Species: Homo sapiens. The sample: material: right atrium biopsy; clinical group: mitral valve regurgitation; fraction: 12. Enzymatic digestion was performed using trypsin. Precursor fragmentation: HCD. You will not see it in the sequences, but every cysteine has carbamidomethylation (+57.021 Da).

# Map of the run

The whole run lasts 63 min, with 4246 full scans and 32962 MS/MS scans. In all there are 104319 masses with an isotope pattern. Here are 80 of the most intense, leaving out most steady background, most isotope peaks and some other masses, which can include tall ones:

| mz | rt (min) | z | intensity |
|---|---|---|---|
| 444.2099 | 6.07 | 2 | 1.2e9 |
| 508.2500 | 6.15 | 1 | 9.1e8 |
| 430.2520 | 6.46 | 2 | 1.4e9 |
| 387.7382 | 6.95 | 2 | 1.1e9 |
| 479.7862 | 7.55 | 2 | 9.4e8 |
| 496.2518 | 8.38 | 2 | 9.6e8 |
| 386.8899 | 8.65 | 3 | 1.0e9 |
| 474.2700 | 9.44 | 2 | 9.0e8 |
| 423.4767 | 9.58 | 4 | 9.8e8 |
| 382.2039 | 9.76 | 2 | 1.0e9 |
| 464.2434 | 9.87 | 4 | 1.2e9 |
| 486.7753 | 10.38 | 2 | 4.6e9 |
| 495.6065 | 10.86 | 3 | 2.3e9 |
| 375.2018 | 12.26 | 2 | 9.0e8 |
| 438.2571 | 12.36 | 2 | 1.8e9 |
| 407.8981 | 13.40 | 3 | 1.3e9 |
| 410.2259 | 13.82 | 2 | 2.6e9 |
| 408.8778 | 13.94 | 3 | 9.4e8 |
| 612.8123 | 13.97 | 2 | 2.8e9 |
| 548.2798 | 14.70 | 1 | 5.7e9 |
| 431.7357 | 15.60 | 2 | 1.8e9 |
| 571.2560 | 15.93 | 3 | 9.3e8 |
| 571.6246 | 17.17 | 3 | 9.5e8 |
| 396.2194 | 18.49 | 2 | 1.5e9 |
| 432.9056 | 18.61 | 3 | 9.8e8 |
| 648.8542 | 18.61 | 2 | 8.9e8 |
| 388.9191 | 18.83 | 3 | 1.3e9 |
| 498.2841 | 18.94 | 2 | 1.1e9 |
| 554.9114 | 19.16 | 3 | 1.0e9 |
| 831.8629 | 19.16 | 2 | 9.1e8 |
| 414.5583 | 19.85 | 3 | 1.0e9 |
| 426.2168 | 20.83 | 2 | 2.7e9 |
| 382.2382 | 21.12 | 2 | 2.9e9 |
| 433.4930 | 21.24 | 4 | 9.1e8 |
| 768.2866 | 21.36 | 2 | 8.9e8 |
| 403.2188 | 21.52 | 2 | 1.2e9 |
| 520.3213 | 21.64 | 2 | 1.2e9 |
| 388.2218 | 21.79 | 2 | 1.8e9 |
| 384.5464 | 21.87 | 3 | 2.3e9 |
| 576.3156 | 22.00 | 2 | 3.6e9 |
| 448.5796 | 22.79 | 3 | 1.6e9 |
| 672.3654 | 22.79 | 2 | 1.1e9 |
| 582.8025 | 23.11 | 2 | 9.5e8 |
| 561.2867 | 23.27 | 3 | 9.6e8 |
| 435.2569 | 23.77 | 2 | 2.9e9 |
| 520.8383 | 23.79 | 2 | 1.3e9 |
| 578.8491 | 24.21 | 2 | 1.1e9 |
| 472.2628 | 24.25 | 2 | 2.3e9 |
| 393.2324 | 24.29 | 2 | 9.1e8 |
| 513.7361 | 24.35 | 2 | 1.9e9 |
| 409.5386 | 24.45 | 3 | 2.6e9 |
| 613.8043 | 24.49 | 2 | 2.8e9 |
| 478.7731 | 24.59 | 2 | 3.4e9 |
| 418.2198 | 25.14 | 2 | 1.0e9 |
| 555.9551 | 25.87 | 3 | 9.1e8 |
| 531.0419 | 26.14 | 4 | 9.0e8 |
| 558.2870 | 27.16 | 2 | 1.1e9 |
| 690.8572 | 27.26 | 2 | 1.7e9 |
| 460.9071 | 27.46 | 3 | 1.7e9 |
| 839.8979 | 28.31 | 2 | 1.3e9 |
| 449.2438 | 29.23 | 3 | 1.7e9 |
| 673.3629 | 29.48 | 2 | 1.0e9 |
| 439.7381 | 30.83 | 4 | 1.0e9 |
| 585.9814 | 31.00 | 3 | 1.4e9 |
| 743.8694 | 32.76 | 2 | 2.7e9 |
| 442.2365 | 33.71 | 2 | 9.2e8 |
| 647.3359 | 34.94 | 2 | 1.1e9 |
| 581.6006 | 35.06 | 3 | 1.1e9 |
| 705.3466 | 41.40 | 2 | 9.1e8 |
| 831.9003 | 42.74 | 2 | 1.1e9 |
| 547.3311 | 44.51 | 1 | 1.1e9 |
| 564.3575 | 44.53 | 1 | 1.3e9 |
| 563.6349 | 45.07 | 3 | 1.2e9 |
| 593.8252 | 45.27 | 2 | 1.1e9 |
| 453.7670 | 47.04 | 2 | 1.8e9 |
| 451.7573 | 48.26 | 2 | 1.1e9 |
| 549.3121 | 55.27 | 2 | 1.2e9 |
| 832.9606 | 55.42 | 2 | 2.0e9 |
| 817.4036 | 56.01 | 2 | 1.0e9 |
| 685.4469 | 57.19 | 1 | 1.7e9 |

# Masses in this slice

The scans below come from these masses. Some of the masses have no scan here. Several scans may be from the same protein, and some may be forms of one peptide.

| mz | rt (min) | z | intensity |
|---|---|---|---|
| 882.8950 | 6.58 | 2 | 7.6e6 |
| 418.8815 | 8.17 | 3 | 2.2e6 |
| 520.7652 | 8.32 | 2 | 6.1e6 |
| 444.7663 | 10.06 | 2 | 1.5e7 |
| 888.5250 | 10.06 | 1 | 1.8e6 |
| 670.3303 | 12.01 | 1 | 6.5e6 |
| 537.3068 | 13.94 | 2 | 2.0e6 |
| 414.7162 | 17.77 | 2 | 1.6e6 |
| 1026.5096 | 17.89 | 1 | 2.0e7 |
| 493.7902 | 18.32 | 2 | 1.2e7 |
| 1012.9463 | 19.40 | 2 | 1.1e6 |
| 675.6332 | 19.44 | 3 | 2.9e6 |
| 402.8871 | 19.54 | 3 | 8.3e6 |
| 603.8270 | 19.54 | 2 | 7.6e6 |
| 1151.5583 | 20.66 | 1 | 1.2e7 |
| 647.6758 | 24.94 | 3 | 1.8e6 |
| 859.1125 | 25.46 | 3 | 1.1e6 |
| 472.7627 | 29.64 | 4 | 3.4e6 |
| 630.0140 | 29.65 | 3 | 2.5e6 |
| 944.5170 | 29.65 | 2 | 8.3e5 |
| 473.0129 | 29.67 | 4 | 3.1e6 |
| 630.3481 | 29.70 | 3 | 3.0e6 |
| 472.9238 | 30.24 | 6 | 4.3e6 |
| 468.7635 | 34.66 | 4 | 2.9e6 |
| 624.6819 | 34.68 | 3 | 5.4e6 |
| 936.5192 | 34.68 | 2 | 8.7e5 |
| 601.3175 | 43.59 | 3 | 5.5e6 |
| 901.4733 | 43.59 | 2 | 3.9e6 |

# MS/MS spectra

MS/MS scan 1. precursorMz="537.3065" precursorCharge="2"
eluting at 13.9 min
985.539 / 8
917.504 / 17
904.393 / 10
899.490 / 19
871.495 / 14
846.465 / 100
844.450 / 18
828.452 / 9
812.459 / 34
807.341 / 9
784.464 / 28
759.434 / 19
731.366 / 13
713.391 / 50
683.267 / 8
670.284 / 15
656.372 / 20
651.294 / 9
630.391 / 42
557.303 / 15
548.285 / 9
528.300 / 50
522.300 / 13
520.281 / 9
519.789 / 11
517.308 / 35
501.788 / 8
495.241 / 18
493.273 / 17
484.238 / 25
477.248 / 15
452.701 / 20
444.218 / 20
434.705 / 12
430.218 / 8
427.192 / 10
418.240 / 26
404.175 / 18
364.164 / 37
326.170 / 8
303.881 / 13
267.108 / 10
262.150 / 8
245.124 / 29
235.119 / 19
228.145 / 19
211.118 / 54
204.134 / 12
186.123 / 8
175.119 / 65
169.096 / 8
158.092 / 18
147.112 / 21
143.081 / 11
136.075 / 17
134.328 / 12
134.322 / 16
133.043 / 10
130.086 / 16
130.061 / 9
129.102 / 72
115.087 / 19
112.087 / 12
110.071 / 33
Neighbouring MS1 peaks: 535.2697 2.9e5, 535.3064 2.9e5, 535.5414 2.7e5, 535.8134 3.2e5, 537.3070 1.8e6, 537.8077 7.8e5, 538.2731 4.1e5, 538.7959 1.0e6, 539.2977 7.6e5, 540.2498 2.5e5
Rank 1: ARSEIVGVSR - firm, 99%
Assignments: y(1) = 175.12; y(2) = 262.15; y(4) = 418.24; y(5) = 517.31; y(6) = 630.39; y(7) = 759.43; y(8) = 846.47; y(9)^2+ = 501.79; b(2) = 228.15; b(4) = 444.22; b(5) = 557.30; b(6) = 656.37; b(7) = 713.39; b(8) = 812.46; b(9) = 899.49; y(1)-NH3 = 158.09; y(2)-NH3 = 245.12; y(8)-H2O = 828.45; y(9)-NH3 = 985.54; y(9)-NH3^2+ = 493.27; b(2)-NH3 = 211.12; b(4)-NH3 = 427.19; a(8) = 784.46; a(9) = 871.50; parent-H2O^2+ = 528.30; Imm-R-NH3 = 112.09

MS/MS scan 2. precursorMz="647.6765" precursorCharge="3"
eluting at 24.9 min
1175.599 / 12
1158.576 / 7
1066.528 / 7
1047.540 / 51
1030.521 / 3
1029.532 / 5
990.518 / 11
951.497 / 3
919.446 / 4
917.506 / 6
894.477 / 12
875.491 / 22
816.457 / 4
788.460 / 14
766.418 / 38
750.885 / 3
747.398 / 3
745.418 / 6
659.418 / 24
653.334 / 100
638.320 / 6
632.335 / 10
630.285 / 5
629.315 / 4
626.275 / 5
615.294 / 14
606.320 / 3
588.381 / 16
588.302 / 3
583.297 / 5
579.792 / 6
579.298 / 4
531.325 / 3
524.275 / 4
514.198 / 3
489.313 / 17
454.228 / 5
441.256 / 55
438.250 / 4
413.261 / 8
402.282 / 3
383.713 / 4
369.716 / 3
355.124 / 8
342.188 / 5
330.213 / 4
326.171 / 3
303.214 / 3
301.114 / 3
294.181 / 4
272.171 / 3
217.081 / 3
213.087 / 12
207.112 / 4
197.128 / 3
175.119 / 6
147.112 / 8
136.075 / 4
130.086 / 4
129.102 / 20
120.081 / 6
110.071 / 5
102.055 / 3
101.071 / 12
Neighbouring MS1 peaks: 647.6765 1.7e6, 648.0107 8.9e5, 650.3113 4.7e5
Rank 1: RNAVPDIQGDSEAVSVRK - firm, 99%
Assignments: y(1) = 147.11; y(2) = 303.21; y(3) = 402.28; y(4) = 489.31; y(5) = 588.38; y(6) = 659.42; y(6)^2+ = 330.21; y(7) = 788.46; y(8) = 875.49; y(8)^2+ = 438.25; y(9) = 990.52; y(10) = 1047.54; y(10)^2+ = 524.28; y(11) = 1175.60; y(11)^2+ = 588.30; y(14)^2+ = 750.89; b(3) = 342.19; b(4) = 441.26; b(6) = 653.33; b(7) = 766.42; b(7)^2+ = 383.71; b(8) = 894.48; b(9) = 951.50; b(10) = 1066.53; y(1)-H2O = 129.10; y(1)-NH3 = 130.09; y(10)-H2O = 1029.53; y(10)-NH3 = 1030.52; y(11)-NH3 = 1158.58; y(11)-H2O^2+ = 579.30; y(11)-NH3^2+ = 579.79; a(4) = 413.26; VP internal = 197.13; PD internal = 213.09; SE internal = 217.08; QGD internal = 301.11; PDI internal = 326.17; PDIQ internal = 454.23; PDIQGD internal = 626.28; Imm-Q = 101.07; Imm-E = 102.06

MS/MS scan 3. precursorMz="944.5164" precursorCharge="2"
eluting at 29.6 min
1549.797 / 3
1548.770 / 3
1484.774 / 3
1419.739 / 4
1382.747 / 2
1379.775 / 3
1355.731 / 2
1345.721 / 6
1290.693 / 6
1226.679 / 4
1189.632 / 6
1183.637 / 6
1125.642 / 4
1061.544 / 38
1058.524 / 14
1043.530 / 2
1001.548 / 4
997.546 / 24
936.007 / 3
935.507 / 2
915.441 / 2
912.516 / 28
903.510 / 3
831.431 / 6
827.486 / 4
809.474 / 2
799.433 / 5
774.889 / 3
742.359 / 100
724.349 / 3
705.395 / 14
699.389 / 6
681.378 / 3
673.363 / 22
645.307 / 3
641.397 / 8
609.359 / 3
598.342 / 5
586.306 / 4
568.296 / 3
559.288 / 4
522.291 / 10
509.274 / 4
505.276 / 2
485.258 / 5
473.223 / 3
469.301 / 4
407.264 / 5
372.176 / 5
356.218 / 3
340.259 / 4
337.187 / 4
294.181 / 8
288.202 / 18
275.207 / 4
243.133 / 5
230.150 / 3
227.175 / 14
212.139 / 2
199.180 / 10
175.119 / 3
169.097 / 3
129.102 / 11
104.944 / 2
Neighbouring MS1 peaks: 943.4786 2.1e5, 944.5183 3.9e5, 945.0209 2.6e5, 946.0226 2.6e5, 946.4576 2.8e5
Rank 1: LIIEETKPCVPVSM[+15.9949]KK - firm, 99%
Assignments: y(2) = 275.21; y(4) = 509.27; y(6) = 705.40; y(9) = 1061.54; y(10) = 1189.63; y(11) = 1290.69; y(12) = 1419.74; y(13) = 1548.77; y(13)^2+ = 774.89; y(14)^2+ = 831.43; b(2) = 227.18; b(3) = 340.26; b(4) = 469.30; b(5) = 598.34; b(6) = 699.39; b(7) = 827.49; b(10) = 1183.64; y(1)-H2O = 129.10; y(6)-CH4SO = 641.40; y(9)-CH4SO = 997.55; y(9)-H2O = 1043.53; y(10)-CH4SO = 1125.64; y(12)-CH4SO = 1355.73; y(13)-CH4SO = 1484.77; y(14)-CH4SO^2+ = 799.43; b(6)-H2O = 681.38; b(7)-H2O = 809.47; a(2) = 199.18; parent-CH4SO^2+ = 912.52; parent-H2O^2+ = 935.51; parent-NH3^2+ = 936.01; IIE internal = 356.22; IEE internal = 372.18; IEET internal = 473.22; IIEE internal = 485.26; PVSM[+15.9949]K internal = 559.29

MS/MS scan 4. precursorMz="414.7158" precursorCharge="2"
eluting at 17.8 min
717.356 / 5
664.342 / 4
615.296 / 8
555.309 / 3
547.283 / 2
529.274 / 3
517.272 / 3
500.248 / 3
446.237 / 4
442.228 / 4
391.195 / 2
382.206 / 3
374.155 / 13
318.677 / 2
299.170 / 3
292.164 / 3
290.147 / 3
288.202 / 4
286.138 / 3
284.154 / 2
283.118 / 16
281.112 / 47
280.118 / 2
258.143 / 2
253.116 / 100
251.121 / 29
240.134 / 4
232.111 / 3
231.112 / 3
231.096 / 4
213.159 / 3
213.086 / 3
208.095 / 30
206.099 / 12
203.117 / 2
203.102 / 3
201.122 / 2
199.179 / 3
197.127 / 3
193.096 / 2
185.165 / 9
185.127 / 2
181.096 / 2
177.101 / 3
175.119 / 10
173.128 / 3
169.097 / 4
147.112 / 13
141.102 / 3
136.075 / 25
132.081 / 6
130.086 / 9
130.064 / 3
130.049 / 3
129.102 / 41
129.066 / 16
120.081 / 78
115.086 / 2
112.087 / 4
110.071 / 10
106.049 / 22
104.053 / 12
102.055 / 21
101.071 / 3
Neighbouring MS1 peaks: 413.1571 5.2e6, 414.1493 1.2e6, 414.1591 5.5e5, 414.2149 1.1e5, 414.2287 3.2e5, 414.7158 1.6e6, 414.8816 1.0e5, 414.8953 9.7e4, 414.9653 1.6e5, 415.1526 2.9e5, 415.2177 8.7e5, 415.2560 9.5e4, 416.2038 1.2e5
Rank 1: unidentified

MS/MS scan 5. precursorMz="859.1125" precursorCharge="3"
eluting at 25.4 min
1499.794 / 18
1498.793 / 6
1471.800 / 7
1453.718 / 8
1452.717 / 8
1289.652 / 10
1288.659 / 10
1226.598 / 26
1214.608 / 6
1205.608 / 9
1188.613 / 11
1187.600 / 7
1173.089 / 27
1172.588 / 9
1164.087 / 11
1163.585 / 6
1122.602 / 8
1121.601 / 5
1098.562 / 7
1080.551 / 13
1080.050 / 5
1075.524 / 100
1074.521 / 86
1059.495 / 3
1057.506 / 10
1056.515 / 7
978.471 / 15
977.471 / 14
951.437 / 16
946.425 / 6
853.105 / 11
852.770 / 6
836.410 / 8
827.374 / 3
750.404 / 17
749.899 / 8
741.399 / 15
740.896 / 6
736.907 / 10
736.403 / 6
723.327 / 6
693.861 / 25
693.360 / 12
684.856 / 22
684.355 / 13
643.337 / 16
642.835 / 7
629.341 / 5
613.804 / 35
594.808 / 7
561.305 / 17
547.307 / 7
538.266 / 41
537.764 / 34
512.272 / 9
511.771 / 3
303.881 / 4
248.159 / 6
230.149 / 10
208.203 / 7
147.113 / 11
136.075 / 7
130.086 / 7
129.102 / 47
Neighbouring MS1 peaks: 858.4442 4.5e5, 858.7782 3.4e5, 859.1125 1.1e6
Rank 1: VSKDEHFDKVTVLHYSGNVSSPK via the M+2 peak - speculative, 35%; else another sequence or form - fair, 65%
Assignments: y(1) = 147.11; y(10) = 1075.52; y(10)^2+ = 538.27; y(11) = 1188.61; y(11)^2+ = 594.81; b(12)^2+ = 693.36; b(13) = 1498.79; b(13)^2+ = 749.90; y(1)-H2O = 129.10; y(1)-NH3 = 130.09; y(10)-H2O = 1057.51; b(12)-H2O^2+ = 684.36; b(12)-NH3^2+ = 684.86; b(13)-H2O^2+ = 740.90; b(13)-NH3^2+ = 741.40; b(22)-NH3^2+ = 1205.61; parent-NH3^3+ = 852.77; Imm-Y = 136.08; b(12)^2+ isotope = 693.86; b(13)^2+ isotope = 750.40; parent-NH3^3+ isotope = 853.11; b(13) isotope = 1499.79

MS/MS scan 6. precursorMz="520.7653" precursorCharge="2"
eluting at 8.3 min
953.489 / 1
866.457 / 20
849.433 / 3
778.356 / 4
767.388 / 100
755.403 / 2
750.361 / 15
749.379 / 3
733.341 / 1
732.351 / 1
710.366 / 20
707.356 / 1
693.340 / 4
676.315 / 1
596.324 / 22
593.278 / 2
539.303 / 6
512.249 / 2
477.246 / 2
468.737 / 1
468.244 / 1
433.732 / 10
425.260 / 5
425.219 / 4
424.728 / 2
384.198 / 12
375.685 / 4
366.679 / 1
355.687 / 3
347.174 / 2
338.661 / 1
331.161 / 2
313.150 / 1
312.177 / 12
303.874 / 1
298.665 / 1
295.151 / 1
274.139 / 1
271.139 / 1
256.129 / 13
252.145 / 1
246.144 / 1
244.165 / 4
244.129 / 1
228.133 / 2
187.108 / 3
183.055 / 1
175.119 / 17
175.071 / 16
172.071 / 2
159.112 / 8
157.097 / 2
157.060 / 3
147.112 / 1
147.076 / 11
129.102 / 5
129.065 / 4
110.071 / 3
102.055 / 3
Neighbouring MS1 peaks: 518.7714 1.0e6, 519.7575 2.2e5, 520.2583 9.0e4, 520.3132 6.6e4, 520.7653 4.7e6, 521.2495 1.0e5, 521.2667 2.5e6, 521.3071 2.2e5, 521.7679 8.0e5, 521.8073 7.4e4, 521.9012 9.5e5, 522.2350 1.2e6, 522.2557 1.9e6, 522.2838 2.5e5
Rank 1: SSVGNGNLHR - firm, 99%
Assignments: y(1) = 175.12; y(2) = 312.18; y(3) = 425.26; y(4) = 539.30; y(5) = 596.32; y(5)^2+ = 298.67; y(6) = 710.37; y(6)^2+ = 355.69; y(7) = 767.39; y(7)^2+ = 384.20; y(8) = 866.46; y(8)^2+ = 433.73; y(9) = 953.49; y(9)^2+ = 477.25; b(2) = 175.07; b(3) = 274.14; b(4) = 331.16; y(2)-NH3 = 295.15; y(6)-NH3 = 693.34; y(6)-NH3^2+ = 347.17; y(7)-NH3 = 750.36; y(7)-NH3^2+ = 375.69; y(8)-NH3 = 849.43; y(8)-NH3^2+ = 425.22; y(9)-H2O^2+ = 468.24; y(9)-NH3^2+ = 468.74; b(2)-H2O = 157.06; b(3)-H2O = 256.13; b(4)-H2O = 313.15; a(2) = 147.08; a(3) = 246.14; parent-NH3^2+ = 512.25; VG-CO internal = 129.10; VG internal = 157.10; SV-CO internal = 159.11; GN internal = 172.07; SV internal = 187.11; NL internal = 228.13; SVG internal = 244.13; VGN internal = 271.14; Imm-H = 110.07

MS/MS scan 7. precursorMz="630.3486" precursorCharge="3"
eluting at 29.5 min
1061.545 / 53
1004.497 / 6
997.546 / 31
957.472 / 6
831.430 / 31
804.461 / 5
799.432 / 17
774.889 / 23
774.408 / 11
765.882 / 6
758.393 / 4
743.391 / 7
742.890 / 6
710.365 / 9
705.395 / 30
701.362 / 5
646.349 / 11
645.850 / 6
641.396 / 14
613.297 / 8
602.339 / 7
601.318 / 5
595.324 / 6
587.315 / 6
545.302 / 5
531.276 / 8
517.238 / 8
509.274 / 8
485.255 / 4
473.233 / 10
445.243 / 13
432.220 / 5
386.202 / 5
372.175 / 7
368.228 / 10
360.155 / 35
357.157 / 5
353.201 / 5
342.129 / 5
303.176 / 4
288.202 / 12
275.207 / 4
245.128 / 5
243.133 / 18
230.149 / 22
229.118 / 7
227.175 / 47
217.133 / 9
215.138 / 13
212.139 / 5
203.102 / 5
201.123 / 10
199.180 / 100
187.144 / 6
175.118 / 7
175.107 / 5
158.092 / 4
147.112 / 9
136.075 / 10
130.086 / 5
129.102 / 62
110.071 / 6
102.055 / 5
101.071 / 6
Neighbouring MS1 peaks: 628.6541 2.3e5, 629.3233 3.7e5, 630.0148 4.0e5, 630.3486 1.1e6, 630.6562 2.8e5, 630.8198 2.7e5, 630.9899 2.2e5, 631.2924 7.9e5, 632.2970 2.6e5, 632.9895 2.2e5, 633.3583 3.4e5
Rank 1: LIIEETKPCVPVSM[+15.9949]KK via the M+1 peak - firm, 99%
Assignments: y(1) = 147.11; y(2) = 275.21; y(4) = 509.27; y(6) = 705.40; y(6)^2+ = 353.20; y(7) = 804.46; y(9) = 1061.55; y(9)^2+ = 531.28; y(10)^2+ = 595.32; y(11)^2+ = 645.85; y(12)^2+ = 710.37; y(13)^2+ = 774.89; y(14)^2+ = 831.43; b(2) = 227.18; y(1)-H2O = 129.10; y(1)-NH3 = 130.09; y(6)-CH4SO = 641.40; y(9)-CH4SO = 997.55; y(12)-H2O^2+ = 701.36; y(13)-CH4SO^2+ = 742.89; y(13)-H2O^2+ = 765.88; y(14)-CH4SO^2+ = 799.43; a(2) = 199.18; TK-H2O internal = 212.14; IE-CO internal = 215.14; TK internal = 230.15; IE internal = 243.13; PCV internal = 357.16; IEE internal = 372.18; KPCV internal = 485.26; Imm-E = 102.06; y(11)^2+ isotope = 646.35; y(13)-CH4SO^2+ isotope = 743.39

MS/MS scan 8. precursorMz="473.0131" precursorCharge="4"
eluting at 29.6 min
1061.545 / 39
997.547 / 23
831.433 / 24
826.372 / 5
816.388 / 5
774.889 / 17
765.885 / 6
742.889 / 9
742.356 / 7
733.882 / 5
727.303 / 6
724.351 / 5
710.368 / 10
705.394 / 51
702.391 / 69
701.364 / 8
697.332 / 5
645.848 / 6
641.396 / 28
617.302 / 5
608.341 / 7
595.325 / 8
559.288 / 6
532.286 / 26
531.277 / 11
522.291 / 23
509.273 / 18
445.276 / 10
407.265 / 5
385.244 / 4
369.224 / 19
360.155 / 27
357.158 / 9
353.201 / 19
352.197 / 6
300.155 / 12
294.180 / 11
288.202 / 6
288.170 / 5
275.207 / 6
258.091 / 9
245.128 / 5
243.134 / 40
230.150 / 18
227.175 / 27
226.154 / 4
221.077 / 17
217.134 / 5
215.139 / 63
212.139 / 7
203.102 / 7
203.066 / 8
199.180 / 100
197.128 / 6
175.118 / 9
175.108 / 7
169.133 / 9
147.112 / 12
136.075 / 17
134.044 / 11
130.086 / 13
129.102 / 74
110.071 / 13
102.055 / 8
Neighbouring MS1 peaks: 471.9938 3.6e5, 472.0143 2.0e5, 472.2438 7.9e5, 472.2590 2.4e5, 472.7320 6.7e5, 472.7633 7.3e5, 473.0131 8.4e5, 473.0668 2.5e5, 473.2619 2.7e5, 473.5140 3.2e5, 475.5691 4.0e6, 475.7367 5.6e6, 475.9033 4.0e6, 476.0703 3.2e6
Rank 1: LIIEETKPCVPVSM[+15.9949]KK via the M+1 peak - firm, 99%
Assignments: y(1) = 147.11; y(2) = 275.21; y(4) = 509.27; y(5) = 608.34; y(6) = 705.39; y(6)^2+ = 353.20; y(9) = 1061.55; y(9)^2+ = 531.28; y(10)^2+ = 595.33; y(11)^2+ = 645.85; y(12)^2+ = 710.37; y(13)^2+ = 774.89; y(14)^2+ = 831.43; b(2) = 227.18; y(1)-H2O = 129.10; y(1)-NH3 = 130.09; y(4)-CH4SO = 445.28; y(6)-CH4SO = 641.40; y(9)-CH4SO = 997.55; y(12)-H2O^2+ = 701.36; y(13)-CH4SO^2+ = 742.89; y(13)-H2O^2+ = 765.89; a(2) = 199.18; PCV internal = 357.16; PVSM[+15.9949]K internal = 559.29; Imm-E = 102.06

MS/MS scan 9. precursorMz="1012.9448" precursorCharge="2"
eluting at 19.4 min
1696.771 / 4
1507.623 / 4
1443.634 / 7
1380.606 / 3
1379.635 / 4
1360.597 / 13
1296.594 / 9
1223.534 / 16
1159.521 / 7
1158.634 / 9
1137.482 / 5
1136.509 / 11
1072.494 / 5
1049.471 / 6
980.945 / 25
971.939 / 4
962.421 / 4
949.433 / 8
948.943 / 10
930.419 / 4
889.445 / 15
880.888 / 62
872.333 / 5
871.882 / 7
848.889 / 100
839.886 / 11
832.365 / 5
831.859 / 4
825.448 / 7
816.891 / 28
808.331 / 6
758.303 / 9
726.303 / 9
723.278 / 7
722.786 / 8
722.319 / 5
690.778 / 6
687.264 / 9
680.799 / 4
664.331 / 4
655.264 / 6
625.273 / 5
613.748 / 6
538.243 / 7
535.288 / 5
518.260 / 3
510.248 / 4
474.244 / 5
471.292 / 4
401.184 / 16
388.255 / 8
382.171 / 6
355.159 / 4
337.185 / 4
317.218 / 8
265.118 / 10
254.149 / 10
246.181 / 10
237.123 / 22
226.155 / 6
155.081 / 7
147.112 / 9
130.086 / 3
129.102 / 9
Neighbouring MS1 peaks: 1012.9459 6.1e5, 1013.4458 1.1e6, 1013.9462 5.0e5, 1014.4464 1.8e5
Rank 1: TYPGVM[+15.9949]HSSCPQEM[+15.9949]AAVK - firm, 99%
Assignments: y(1) = 147.11; y(2) = 246.18; y(3) = 317.22; y(4) = 388.26; y(5) = 535.29; y(6) = 664.33; y(8) = 889.45; y(9) = 1049.47; y(10) = 1136.51; y(11) = 1223.53; y(12) = 1360.60; y(12)^2+ = 680.80; y(13) = 1507.62; y(15)^2+ = 832.37; y(16)^2+ = 880.89; y(17)^2+ = 962.42; b(2) = 265.12; b(5) = 518.26; y(1)-H2O = 129.10; y(1)-NH3 = 130.09; y(5)-CH4SO = 471.29; y(8)-CH4SO = 825.45; y(12)-CH4SO = 1296.59; y(13)-CH4SO = 1443.63; y(16)-CH4SO = 1696.77; y(16)-CH4SO^2+ = 848.89; y(16)-H2O^2+ = 871.88; y(17)-CH4SO^2+ = 930.42; b(4)-H2O = 401.18; a(2) = 237.12; parent-CH4SO^2+ = 980.95; PGV internal = 254.15; PQE internal = 355.16; PGVM[+15.9949]H internal = 538.24; PGVM[+15.9949]HS internal = 625.27

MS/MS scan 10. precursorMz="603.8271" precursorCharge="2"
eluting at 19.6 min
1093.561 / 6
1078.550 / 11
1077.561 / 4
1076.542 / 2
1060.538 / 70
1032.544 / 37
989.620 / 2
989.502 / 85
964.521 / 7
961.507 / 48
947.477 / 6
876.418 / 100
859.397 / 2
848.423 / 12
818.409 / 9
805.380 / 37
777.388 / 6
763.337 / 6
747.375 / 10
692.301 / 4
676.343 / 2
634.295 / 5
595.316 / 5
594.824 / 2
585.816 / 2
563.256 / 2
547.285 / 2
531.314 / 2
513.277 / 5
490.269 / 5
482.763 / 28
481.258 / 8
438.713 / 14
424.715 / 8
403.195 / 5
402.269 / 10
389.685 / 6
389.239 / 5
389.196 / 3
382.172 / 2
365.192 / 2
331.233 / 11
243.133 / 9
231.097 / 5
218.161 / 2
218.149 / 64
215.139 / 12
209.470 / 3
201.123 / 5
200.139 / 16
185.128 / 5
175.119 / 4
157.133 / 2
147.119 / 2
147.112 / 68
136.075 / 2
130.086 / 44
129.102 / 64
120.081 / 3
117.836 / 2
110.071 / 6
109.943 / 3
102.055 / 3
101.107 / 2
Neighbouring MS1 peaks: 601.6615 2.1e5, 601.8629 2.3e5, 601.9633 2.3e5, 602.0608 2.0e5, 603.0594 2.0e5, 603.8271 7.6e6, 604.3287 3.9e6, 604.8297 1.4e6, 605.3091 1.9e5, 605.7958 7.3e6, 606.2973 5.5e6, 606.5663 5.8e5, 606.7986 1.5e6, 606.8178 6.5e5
Rank 1: LENRYEALAK - firm, 99%
Assignments: y(1) = 147.11; y(2) = 218.15; y(3) = 331.23; y(4) = 402.27; y(5) = 531.31; y(8) = 964.52; y(8)^2+ = 482.76; y(9) = 1093.56; y(9)^2+ = 547.29; b(2) = 243.13; b(4) = 513.28; b(5) = 676.34; b(6) = 805.38; b(6)^2+ = 403.20; b(7) = 876.42; b(7)^2+ = 438.71; b(8) = 989.50; b(9) = 1060.54; y(1)-H2O = 129.10; y(1)-NH3 = 130.09; y(2)-H2O = 200.14; y(2)-NH3 = 201.12; y(9)-NH3 = 1076.54; b(7)-NH3 = 859.40; a(2) = 215.14; a(6) = 777.39; a(7) = 848.42; a(8) = 961.51; a(9) = 1032.54; parent-H2O^2+ = 594.82; parent-NH3^2+ = 595.32; AL-CO internal = 157.13; AL internal = 185.13; ENRY internal = 563.26; Imm-K = 101.11; Imm-E = 102.06; Imm-Y = 136.08

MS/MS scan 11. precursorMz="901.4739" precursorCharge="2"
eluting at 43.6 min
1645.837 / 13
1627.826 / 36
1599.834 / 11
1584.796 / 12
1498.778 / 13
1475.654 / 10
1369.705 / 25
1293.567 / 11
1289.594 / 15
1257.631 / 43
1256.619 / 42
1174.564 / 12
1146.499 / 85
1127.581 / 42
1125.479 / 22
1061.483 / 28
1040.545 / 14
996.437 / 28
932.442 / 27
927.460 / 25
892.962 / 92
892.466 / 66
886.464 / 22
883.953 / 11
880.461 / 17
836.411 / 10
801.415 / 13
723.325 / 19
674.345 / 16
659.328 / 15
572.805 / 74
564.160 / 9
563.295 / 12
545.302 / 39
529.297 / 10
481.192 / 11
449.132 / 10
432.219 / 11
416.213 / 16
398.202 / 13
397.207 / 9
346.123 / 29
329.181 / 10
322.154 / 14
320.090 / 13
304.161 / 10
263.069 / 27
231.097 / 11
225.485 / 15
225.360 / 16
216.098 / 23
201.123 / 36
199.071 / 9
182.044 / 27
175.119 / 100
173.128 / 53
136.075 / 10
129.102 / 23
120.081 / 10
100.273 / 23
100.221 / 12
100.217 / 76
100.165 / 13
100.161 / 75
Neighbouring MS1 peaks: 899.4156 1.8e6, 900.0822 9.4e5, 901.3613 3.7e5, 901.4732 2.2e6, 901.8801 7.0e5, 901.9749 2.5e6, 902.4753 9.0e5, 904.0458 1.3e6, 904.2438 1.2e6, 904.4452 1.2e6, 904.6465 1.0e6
Rank 1: SISQLESLNRELQER - firm, 99%
Assignments: y(1) = 175.12; y(2) = 304.16; y(3) = 432.22; y(4) = 545.30; y(5) = 674.35; y(9)^2+ = 572.81; y(13)^2+ = 801.42; b(2) = 201.12; b(4) = 416.21; b(5) = 529.30; b(11) = 1257.63; b(13) = 1498.78; b(14) = 1627.83; y(7)-NH3 = 927.46; y(8)-NH3 = 1040.55; y(9)-NH3 = 1127.58; y(10)-NH3 = 1256.62; y(11)-NH3 = 1369.71; y(13)-NH3 = 1584.80; b(4)-H2O = 398.20; a(2) = 173.13; a(14) = 1599.83; parent-H2O^2+ = 892.47; parent-NH3^2+ = 892.96; SQ internal = 216.10; ISQ internal = 329.18

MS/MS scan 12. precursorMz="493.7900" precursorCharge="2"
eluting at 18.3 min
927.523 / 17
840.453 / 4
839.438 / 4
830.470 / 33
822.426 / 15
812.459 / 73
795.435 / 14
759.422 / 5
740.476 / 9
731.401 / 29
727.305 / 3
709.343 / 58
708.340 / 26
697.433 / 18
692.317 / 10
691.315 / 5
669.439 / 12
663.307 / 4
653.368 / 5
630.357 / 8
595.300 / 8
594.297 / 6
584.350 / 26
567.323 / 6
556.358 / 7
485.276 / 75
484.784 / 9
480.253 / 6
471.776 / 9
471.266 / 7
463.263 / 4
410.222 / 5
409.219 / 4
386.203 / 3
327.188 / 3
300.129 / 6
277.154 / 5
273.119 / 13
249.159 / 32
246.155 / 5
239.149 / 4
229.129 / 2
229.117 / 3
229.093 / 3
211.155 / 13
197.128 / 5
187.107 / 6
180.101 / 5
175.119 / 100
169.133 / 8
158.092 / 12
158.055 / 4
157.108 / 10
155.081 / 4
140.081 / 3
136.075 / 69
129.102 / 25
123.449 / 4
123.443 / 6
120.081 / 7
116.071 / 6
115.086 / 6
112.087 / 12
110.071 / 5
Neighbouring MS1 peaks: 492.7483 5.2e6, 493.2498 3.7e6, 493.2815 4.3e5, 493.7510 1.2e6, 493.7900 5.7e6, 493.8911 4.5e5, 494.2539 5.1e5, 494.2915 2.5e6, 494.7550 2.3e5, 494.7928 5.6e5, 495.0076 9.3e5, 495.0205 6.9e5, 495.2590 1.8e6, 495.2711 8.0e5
Rank 1: RVTGGLLDR - firm, 99%
Assignments: y(1) = 175.12; y(6) = 630.36; y(7) = 731.40; y(8) = 830.47; b(5) = 471.27; b(6) = 584.35; b(7) = 697.43; b(8) = 812.46; y(1)-H2O = 157.11; y(1)-NH3 = 158.09; y(2)-NH3 = 273.12; y(3)-NH3 = 386.20; b(2)-NH3 = 239.15; b(6)-NH3 = 567.32; b(8)-NH3 = 795.44; a(6) = 556.36; a(7) = 669.44; parent-H2O^2+ = 484.78; parent-NH3^2+ = 485.28; LD internal = 229.12; Imm-R-NH3 = 112.09
Looks chimeric with: YLNNAYAR (2+), giving y(2) = 246.16; b(2) = 277.15; y(3) = 409.22; y(4) = 480.25; y(5) = 594.30; y(6) = 708.34

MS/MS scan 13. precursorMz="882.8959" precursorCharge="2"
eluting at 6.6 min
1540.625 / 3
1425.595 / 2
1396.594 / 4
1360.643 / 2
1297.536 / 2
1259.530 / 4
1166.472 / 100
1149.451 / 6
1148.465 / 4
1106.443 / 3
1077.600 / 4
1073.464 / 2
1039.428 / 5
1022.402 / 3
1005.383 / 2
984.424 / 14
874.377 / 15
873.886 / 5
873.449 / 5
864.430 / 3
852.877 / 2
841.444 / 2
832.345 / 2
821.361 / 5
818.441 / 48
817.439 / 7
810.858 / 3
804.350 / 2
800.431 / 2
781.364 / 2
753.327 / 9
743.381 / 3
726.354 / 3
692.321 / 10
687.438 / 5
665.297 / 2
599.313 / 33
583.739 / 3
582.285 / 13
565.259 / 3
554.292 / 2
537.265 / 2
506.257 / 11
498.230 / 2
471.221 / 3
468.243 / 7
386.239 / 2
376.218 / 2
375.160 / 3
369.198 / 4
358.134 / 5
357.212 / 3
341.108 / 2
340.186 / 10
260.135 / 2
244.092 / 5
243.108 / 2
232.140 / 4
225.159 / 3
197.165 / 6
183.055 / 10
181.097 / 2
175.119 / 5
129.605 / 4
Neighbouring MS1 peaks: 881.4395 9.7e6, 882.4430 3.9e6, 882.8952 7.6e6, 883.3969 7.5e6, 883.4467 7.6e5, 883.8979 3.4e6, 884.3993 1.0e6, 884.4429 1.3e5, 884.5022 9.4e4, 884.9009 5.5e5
Rank 1: no peptide assigned

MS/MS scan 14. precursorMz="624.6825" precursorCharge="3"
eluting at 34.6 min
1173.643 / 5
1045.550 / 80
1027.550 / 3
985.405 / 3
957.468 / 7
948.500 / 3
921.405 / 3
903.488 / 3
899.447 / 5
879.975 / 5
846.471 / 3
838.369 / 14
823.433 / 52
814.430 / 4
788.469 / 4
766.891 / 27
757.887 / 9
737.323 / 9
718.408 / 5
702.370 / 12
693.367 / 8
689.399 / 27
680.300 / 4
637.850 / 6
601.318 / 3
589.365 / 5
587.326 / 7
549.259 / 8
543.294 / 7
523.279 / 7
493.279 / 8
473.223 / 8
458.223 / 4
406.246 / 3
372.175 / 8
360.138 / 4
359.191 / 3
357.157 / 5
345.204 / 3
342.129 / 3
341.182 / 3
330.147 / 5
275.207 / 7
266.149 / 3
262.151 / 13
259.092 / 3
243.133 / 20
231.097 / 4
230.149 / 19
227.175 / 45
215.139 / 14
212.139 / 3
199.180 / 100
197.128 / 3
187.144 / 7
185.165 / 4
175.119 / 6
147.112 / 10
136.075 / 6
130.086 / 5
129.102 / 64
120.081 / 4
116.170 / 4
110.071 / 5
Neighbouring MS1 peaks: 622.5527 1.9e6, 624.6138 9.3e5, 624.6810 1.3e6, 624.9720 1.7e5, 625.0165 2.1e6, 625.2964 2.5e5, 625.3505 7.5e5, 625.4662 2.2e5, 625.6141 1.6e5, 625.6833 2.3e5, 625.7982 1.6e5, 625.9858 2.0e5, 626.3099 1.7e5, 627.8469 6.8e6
Relative to scan 3, this peptide measures about 15.99 Da lighter. Shared peaks include that scan's b(2) and y(2). Moved by the same mass, divided by the ion's charge: that scan's y(4) to 493.28, y(6) to 689.40, y(9) to 1045.55, y(10) to 1173.64, y(13)^2+ to 766.89.
Rank 1: LIIEETKPCVPVSMKK - firm, 99%
Assignments: y(1) = 147.11; y(2) = 275.21; y(3) = 406.25; y(4) = 493.28; y(6) = 689.40; y(6)^2+ = 345.20; y(7) = 788.47; y(8) = 948.50; y(9) = 1045.55; y(9)^2+ = 523.28; y(10) = 1173.64; y(10)^2+ = 587.33; y(11)^2+ = 637.85; y(12)^2+ = 702.37; y(13)^2+ = 766.89; y(14)^2+ = 823.43; y(15)^2+ = 879.98; b(2) = 227.18; y(1)-H2O = 129.10; y(1)-NH3 = 130.09; y(12)-H2O^2+ = 693.37; y(13)-H2O^2+ = 757.89; y(14)-H2O^2+ = 814.43; a(2) = 199.18; VP internal = 197.13; TK-H2O internal = 212.14; IE-CO internal = 215.14; TK internal = 230.15; ET internal = 231.10; IE internal = 243.13; EE internal = 259.09; ETK-H2O internal = 341.18; EET-H2O internal = 342.13; PCV internal = 357.16; ETK internal = 359.19; EET internal = 360.14; IEE internal = 372.18; IEET internal = 473.22; PVSMK internal = 543.29

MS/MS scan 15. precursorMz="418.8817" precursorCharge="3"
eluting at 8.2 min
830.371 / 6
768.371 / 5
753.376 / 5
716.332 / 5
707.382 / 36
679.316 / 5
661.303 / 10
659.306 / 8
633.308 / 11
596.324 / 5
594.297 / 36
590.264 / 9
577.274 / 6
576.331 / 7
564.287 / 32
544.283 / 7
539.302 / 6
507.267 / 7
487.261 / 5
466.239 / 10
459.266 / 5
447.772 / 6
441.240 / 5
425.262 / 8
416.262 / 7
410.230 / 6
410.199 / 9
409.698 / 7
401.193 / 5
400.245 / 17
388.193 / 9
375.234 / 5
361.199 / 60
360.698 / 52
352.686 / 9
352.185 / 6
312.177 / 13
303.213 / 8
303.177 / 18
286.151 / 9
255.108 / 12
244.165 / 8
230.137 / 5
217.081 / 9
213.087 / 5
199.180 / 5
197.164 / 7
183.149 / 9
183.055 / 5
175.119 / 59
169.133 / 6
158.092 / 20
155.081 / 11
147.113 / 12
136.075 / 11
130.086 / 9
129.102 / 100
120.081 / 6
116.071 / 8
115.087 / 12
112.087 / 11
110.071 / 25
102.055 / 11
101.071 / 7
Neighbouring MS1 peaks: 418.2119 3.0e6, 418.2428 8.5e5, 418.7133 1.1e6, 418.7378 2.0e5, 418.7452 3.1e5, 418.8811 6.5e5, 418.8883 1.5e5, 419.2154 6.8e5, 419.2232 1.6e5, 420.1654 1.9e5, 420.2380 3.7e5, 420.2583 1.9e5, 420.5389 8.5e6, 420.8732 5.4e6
Compared with scan 6, this peptide measures about 214.11 Da heavier. The peaks in common include scan 6's y(1), y(2), y(3), y(4) and y(5).
Rank 1: GRSSVGN[+0.9840]GNLHR - firm, 98%
Assignments: y(1) = 175.12; y(2) = 312.18; y(3) = 425.26; y(4) = 539.30; y(5) = 596.32; y(7) = 768.37; b(4) = 388.19; b(5) = 487.26; b(6) = 544.28; b(7) = 659.31; b(8) = 716.33; b(9) = 830.37; y(1)-NH3 = 158.09; a(5) = 459.27; Imm-H = 110.07; Imm-R-NH3 = 112.09

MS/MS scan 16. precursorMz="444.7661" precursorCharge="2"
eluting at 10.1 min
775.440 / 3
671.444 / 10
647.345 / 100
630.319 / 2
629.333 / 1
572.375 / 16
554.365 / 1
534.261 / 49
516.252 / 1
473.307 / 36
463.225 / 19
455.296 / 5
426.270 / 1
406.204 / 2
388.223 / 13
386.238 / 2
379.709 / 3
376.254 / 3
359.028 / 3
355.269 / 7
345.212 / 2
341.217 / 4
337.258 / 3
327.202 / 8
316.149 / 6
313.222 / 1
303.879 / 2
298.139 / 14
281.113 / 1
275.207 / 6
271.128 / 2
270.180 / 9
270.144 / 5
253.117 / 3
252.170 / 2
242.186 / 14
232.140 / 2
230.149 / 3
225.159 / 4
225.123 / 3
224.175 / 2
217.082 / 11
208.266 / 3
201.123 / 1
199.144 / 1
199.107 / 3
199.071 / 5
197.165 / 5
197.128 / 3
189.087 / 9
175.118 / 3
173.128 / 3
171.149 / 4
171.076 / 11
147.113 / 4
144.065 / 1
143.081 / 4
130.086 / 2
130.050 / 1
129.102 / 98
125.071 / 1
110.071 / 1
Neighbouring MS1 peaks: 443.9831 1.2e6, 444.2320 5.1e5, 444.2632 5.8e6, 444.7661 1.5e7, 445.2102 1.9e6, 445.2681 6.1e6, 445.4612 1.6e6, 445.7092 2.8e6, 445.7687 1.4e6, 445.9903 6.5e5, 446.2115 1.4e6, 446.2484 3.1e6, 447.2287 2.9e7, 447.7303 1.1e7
Rank 1: LKLAGSSGR - firm, 99%
Assignments: y(1) = 175.12; y(2) = 232.14; y(4) = 406.20; y(5) = 463.23; y(6) = 534.26; y(7) = 647.35; y(8) = 775.44; y(8)^2+ = 388.22; b(2) = 242.19; b(3) = 355.27; y(6)-H2O = 516.25; y(7)-H2O = 629.33; y(7)-NH3 = 630.32; y(8)-NH3^2+ = 379.71; b(2)-H2O = 224.18; b(2)-NH3 = 225.16; b(3)-H2O = 337.26; KLA internal = 313.22

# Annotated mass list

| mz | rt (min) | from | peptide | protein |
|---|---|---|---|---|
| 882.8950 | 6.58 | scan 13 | unassigned | - |
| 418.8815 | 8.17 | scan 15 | GRSSVGN[+0.9840]GNLHR | PKP2 |
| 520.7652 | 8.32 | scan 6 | SSVGNGNLHR | PKP2 |
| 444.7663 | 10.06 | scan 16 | LKLAGSSGR | PKP2 |
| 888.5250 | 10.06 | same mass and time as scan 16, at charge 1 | LKLAGSSGR | PKP2 |
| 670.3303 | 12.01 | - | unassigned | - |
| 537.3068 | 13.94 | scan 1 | ARSEIVGVSR | PKP2 |
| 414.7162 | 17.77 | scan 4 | unassigned | - |
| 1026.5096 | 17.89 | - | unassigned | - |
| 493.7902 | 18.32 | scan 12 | RVTGGLLDR | ANK3 |
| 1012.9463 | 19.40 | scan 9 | TYPGVM[+15.9949]HSSCPQEM[+15.9949]AAVK | LYPLA2 |
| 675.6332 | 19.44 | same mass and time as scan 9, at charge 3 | TYPGVM[+15.9949]HSSCPQEM[+15.9949]AAVK | LYPLA2 |
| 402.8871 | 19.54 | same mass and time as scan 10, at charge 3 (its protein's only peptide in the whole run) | LENRYEALAK | DAPK3 (rests on one peptide) |
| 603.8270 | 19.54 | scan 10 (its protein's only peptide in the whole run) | LENRYEALAK | DAPK3 (rests on one peptide) |
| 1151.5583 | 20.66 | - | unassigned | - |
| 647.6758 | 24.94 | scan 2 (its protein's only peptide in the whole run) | RNAVPDIQGDSEAVSVRK | PKIG (rests on one peptide) |
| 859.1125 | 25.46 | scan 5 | VSKDEHFDKVTVLHYSGNVSSPK via the M+2 peak (only a guess) | ANK3, if the peptide is right |
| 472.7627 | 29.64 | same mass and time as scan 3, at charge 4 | LIIEETKPCVPVSM[+15.9949]KK | ANK3 |
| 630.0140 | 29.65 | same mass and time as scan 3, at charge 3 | LIIEETKPCVPVSM[+15.9949]KK | ANK3 |
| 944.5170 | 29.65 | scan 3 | LIIEETKPCVPVSM[+15.9949]KK | ANK3 |
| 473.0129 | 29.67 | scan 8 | LIIEETKPCVPVSM[+15.9949]KK via the M+1 peak | ANK3 |
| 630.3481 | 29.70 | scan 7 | LIIEETKPCVPVSM[+15.9949]KK via the M+1 peak | ANK3 |
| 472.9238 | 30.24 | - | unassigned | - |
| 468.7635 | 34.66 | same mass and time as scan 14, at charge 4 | LIIEETKPCVPVSMKK | ANK3 |
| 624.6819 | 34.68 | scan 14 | LIIEETKPCVPVSMKK | ANK3 |
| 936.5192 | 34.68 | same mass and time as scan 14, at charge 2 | LIIEETKPCVPVSMKK | ANK3 |
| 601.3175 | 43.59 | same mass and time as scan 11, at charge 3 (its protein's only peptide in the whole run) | SISQLESLNRELQER | ROCK1 (rests on one peptide) |
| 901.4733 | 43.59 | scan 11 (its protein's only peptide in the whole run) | SISQLESLNRELQER | ROCK1 (rests on one peptide) |

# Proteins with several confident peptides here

- Scans 1, 6, 15 and 16: 4 peptides of Plakophilin-2 (PKP2, Q99959). These scans cover residues 38-46, 68-79 and 195-204 of its 881 residues.
- Scans 3, 7, 8, 12 and 14: 2 peptides of Ankyrin-3 (ANK3, Q12955). These scans cover residues 4217-4225 and 4313-4328 of its 4377 residues. Scan 5 may belong here too.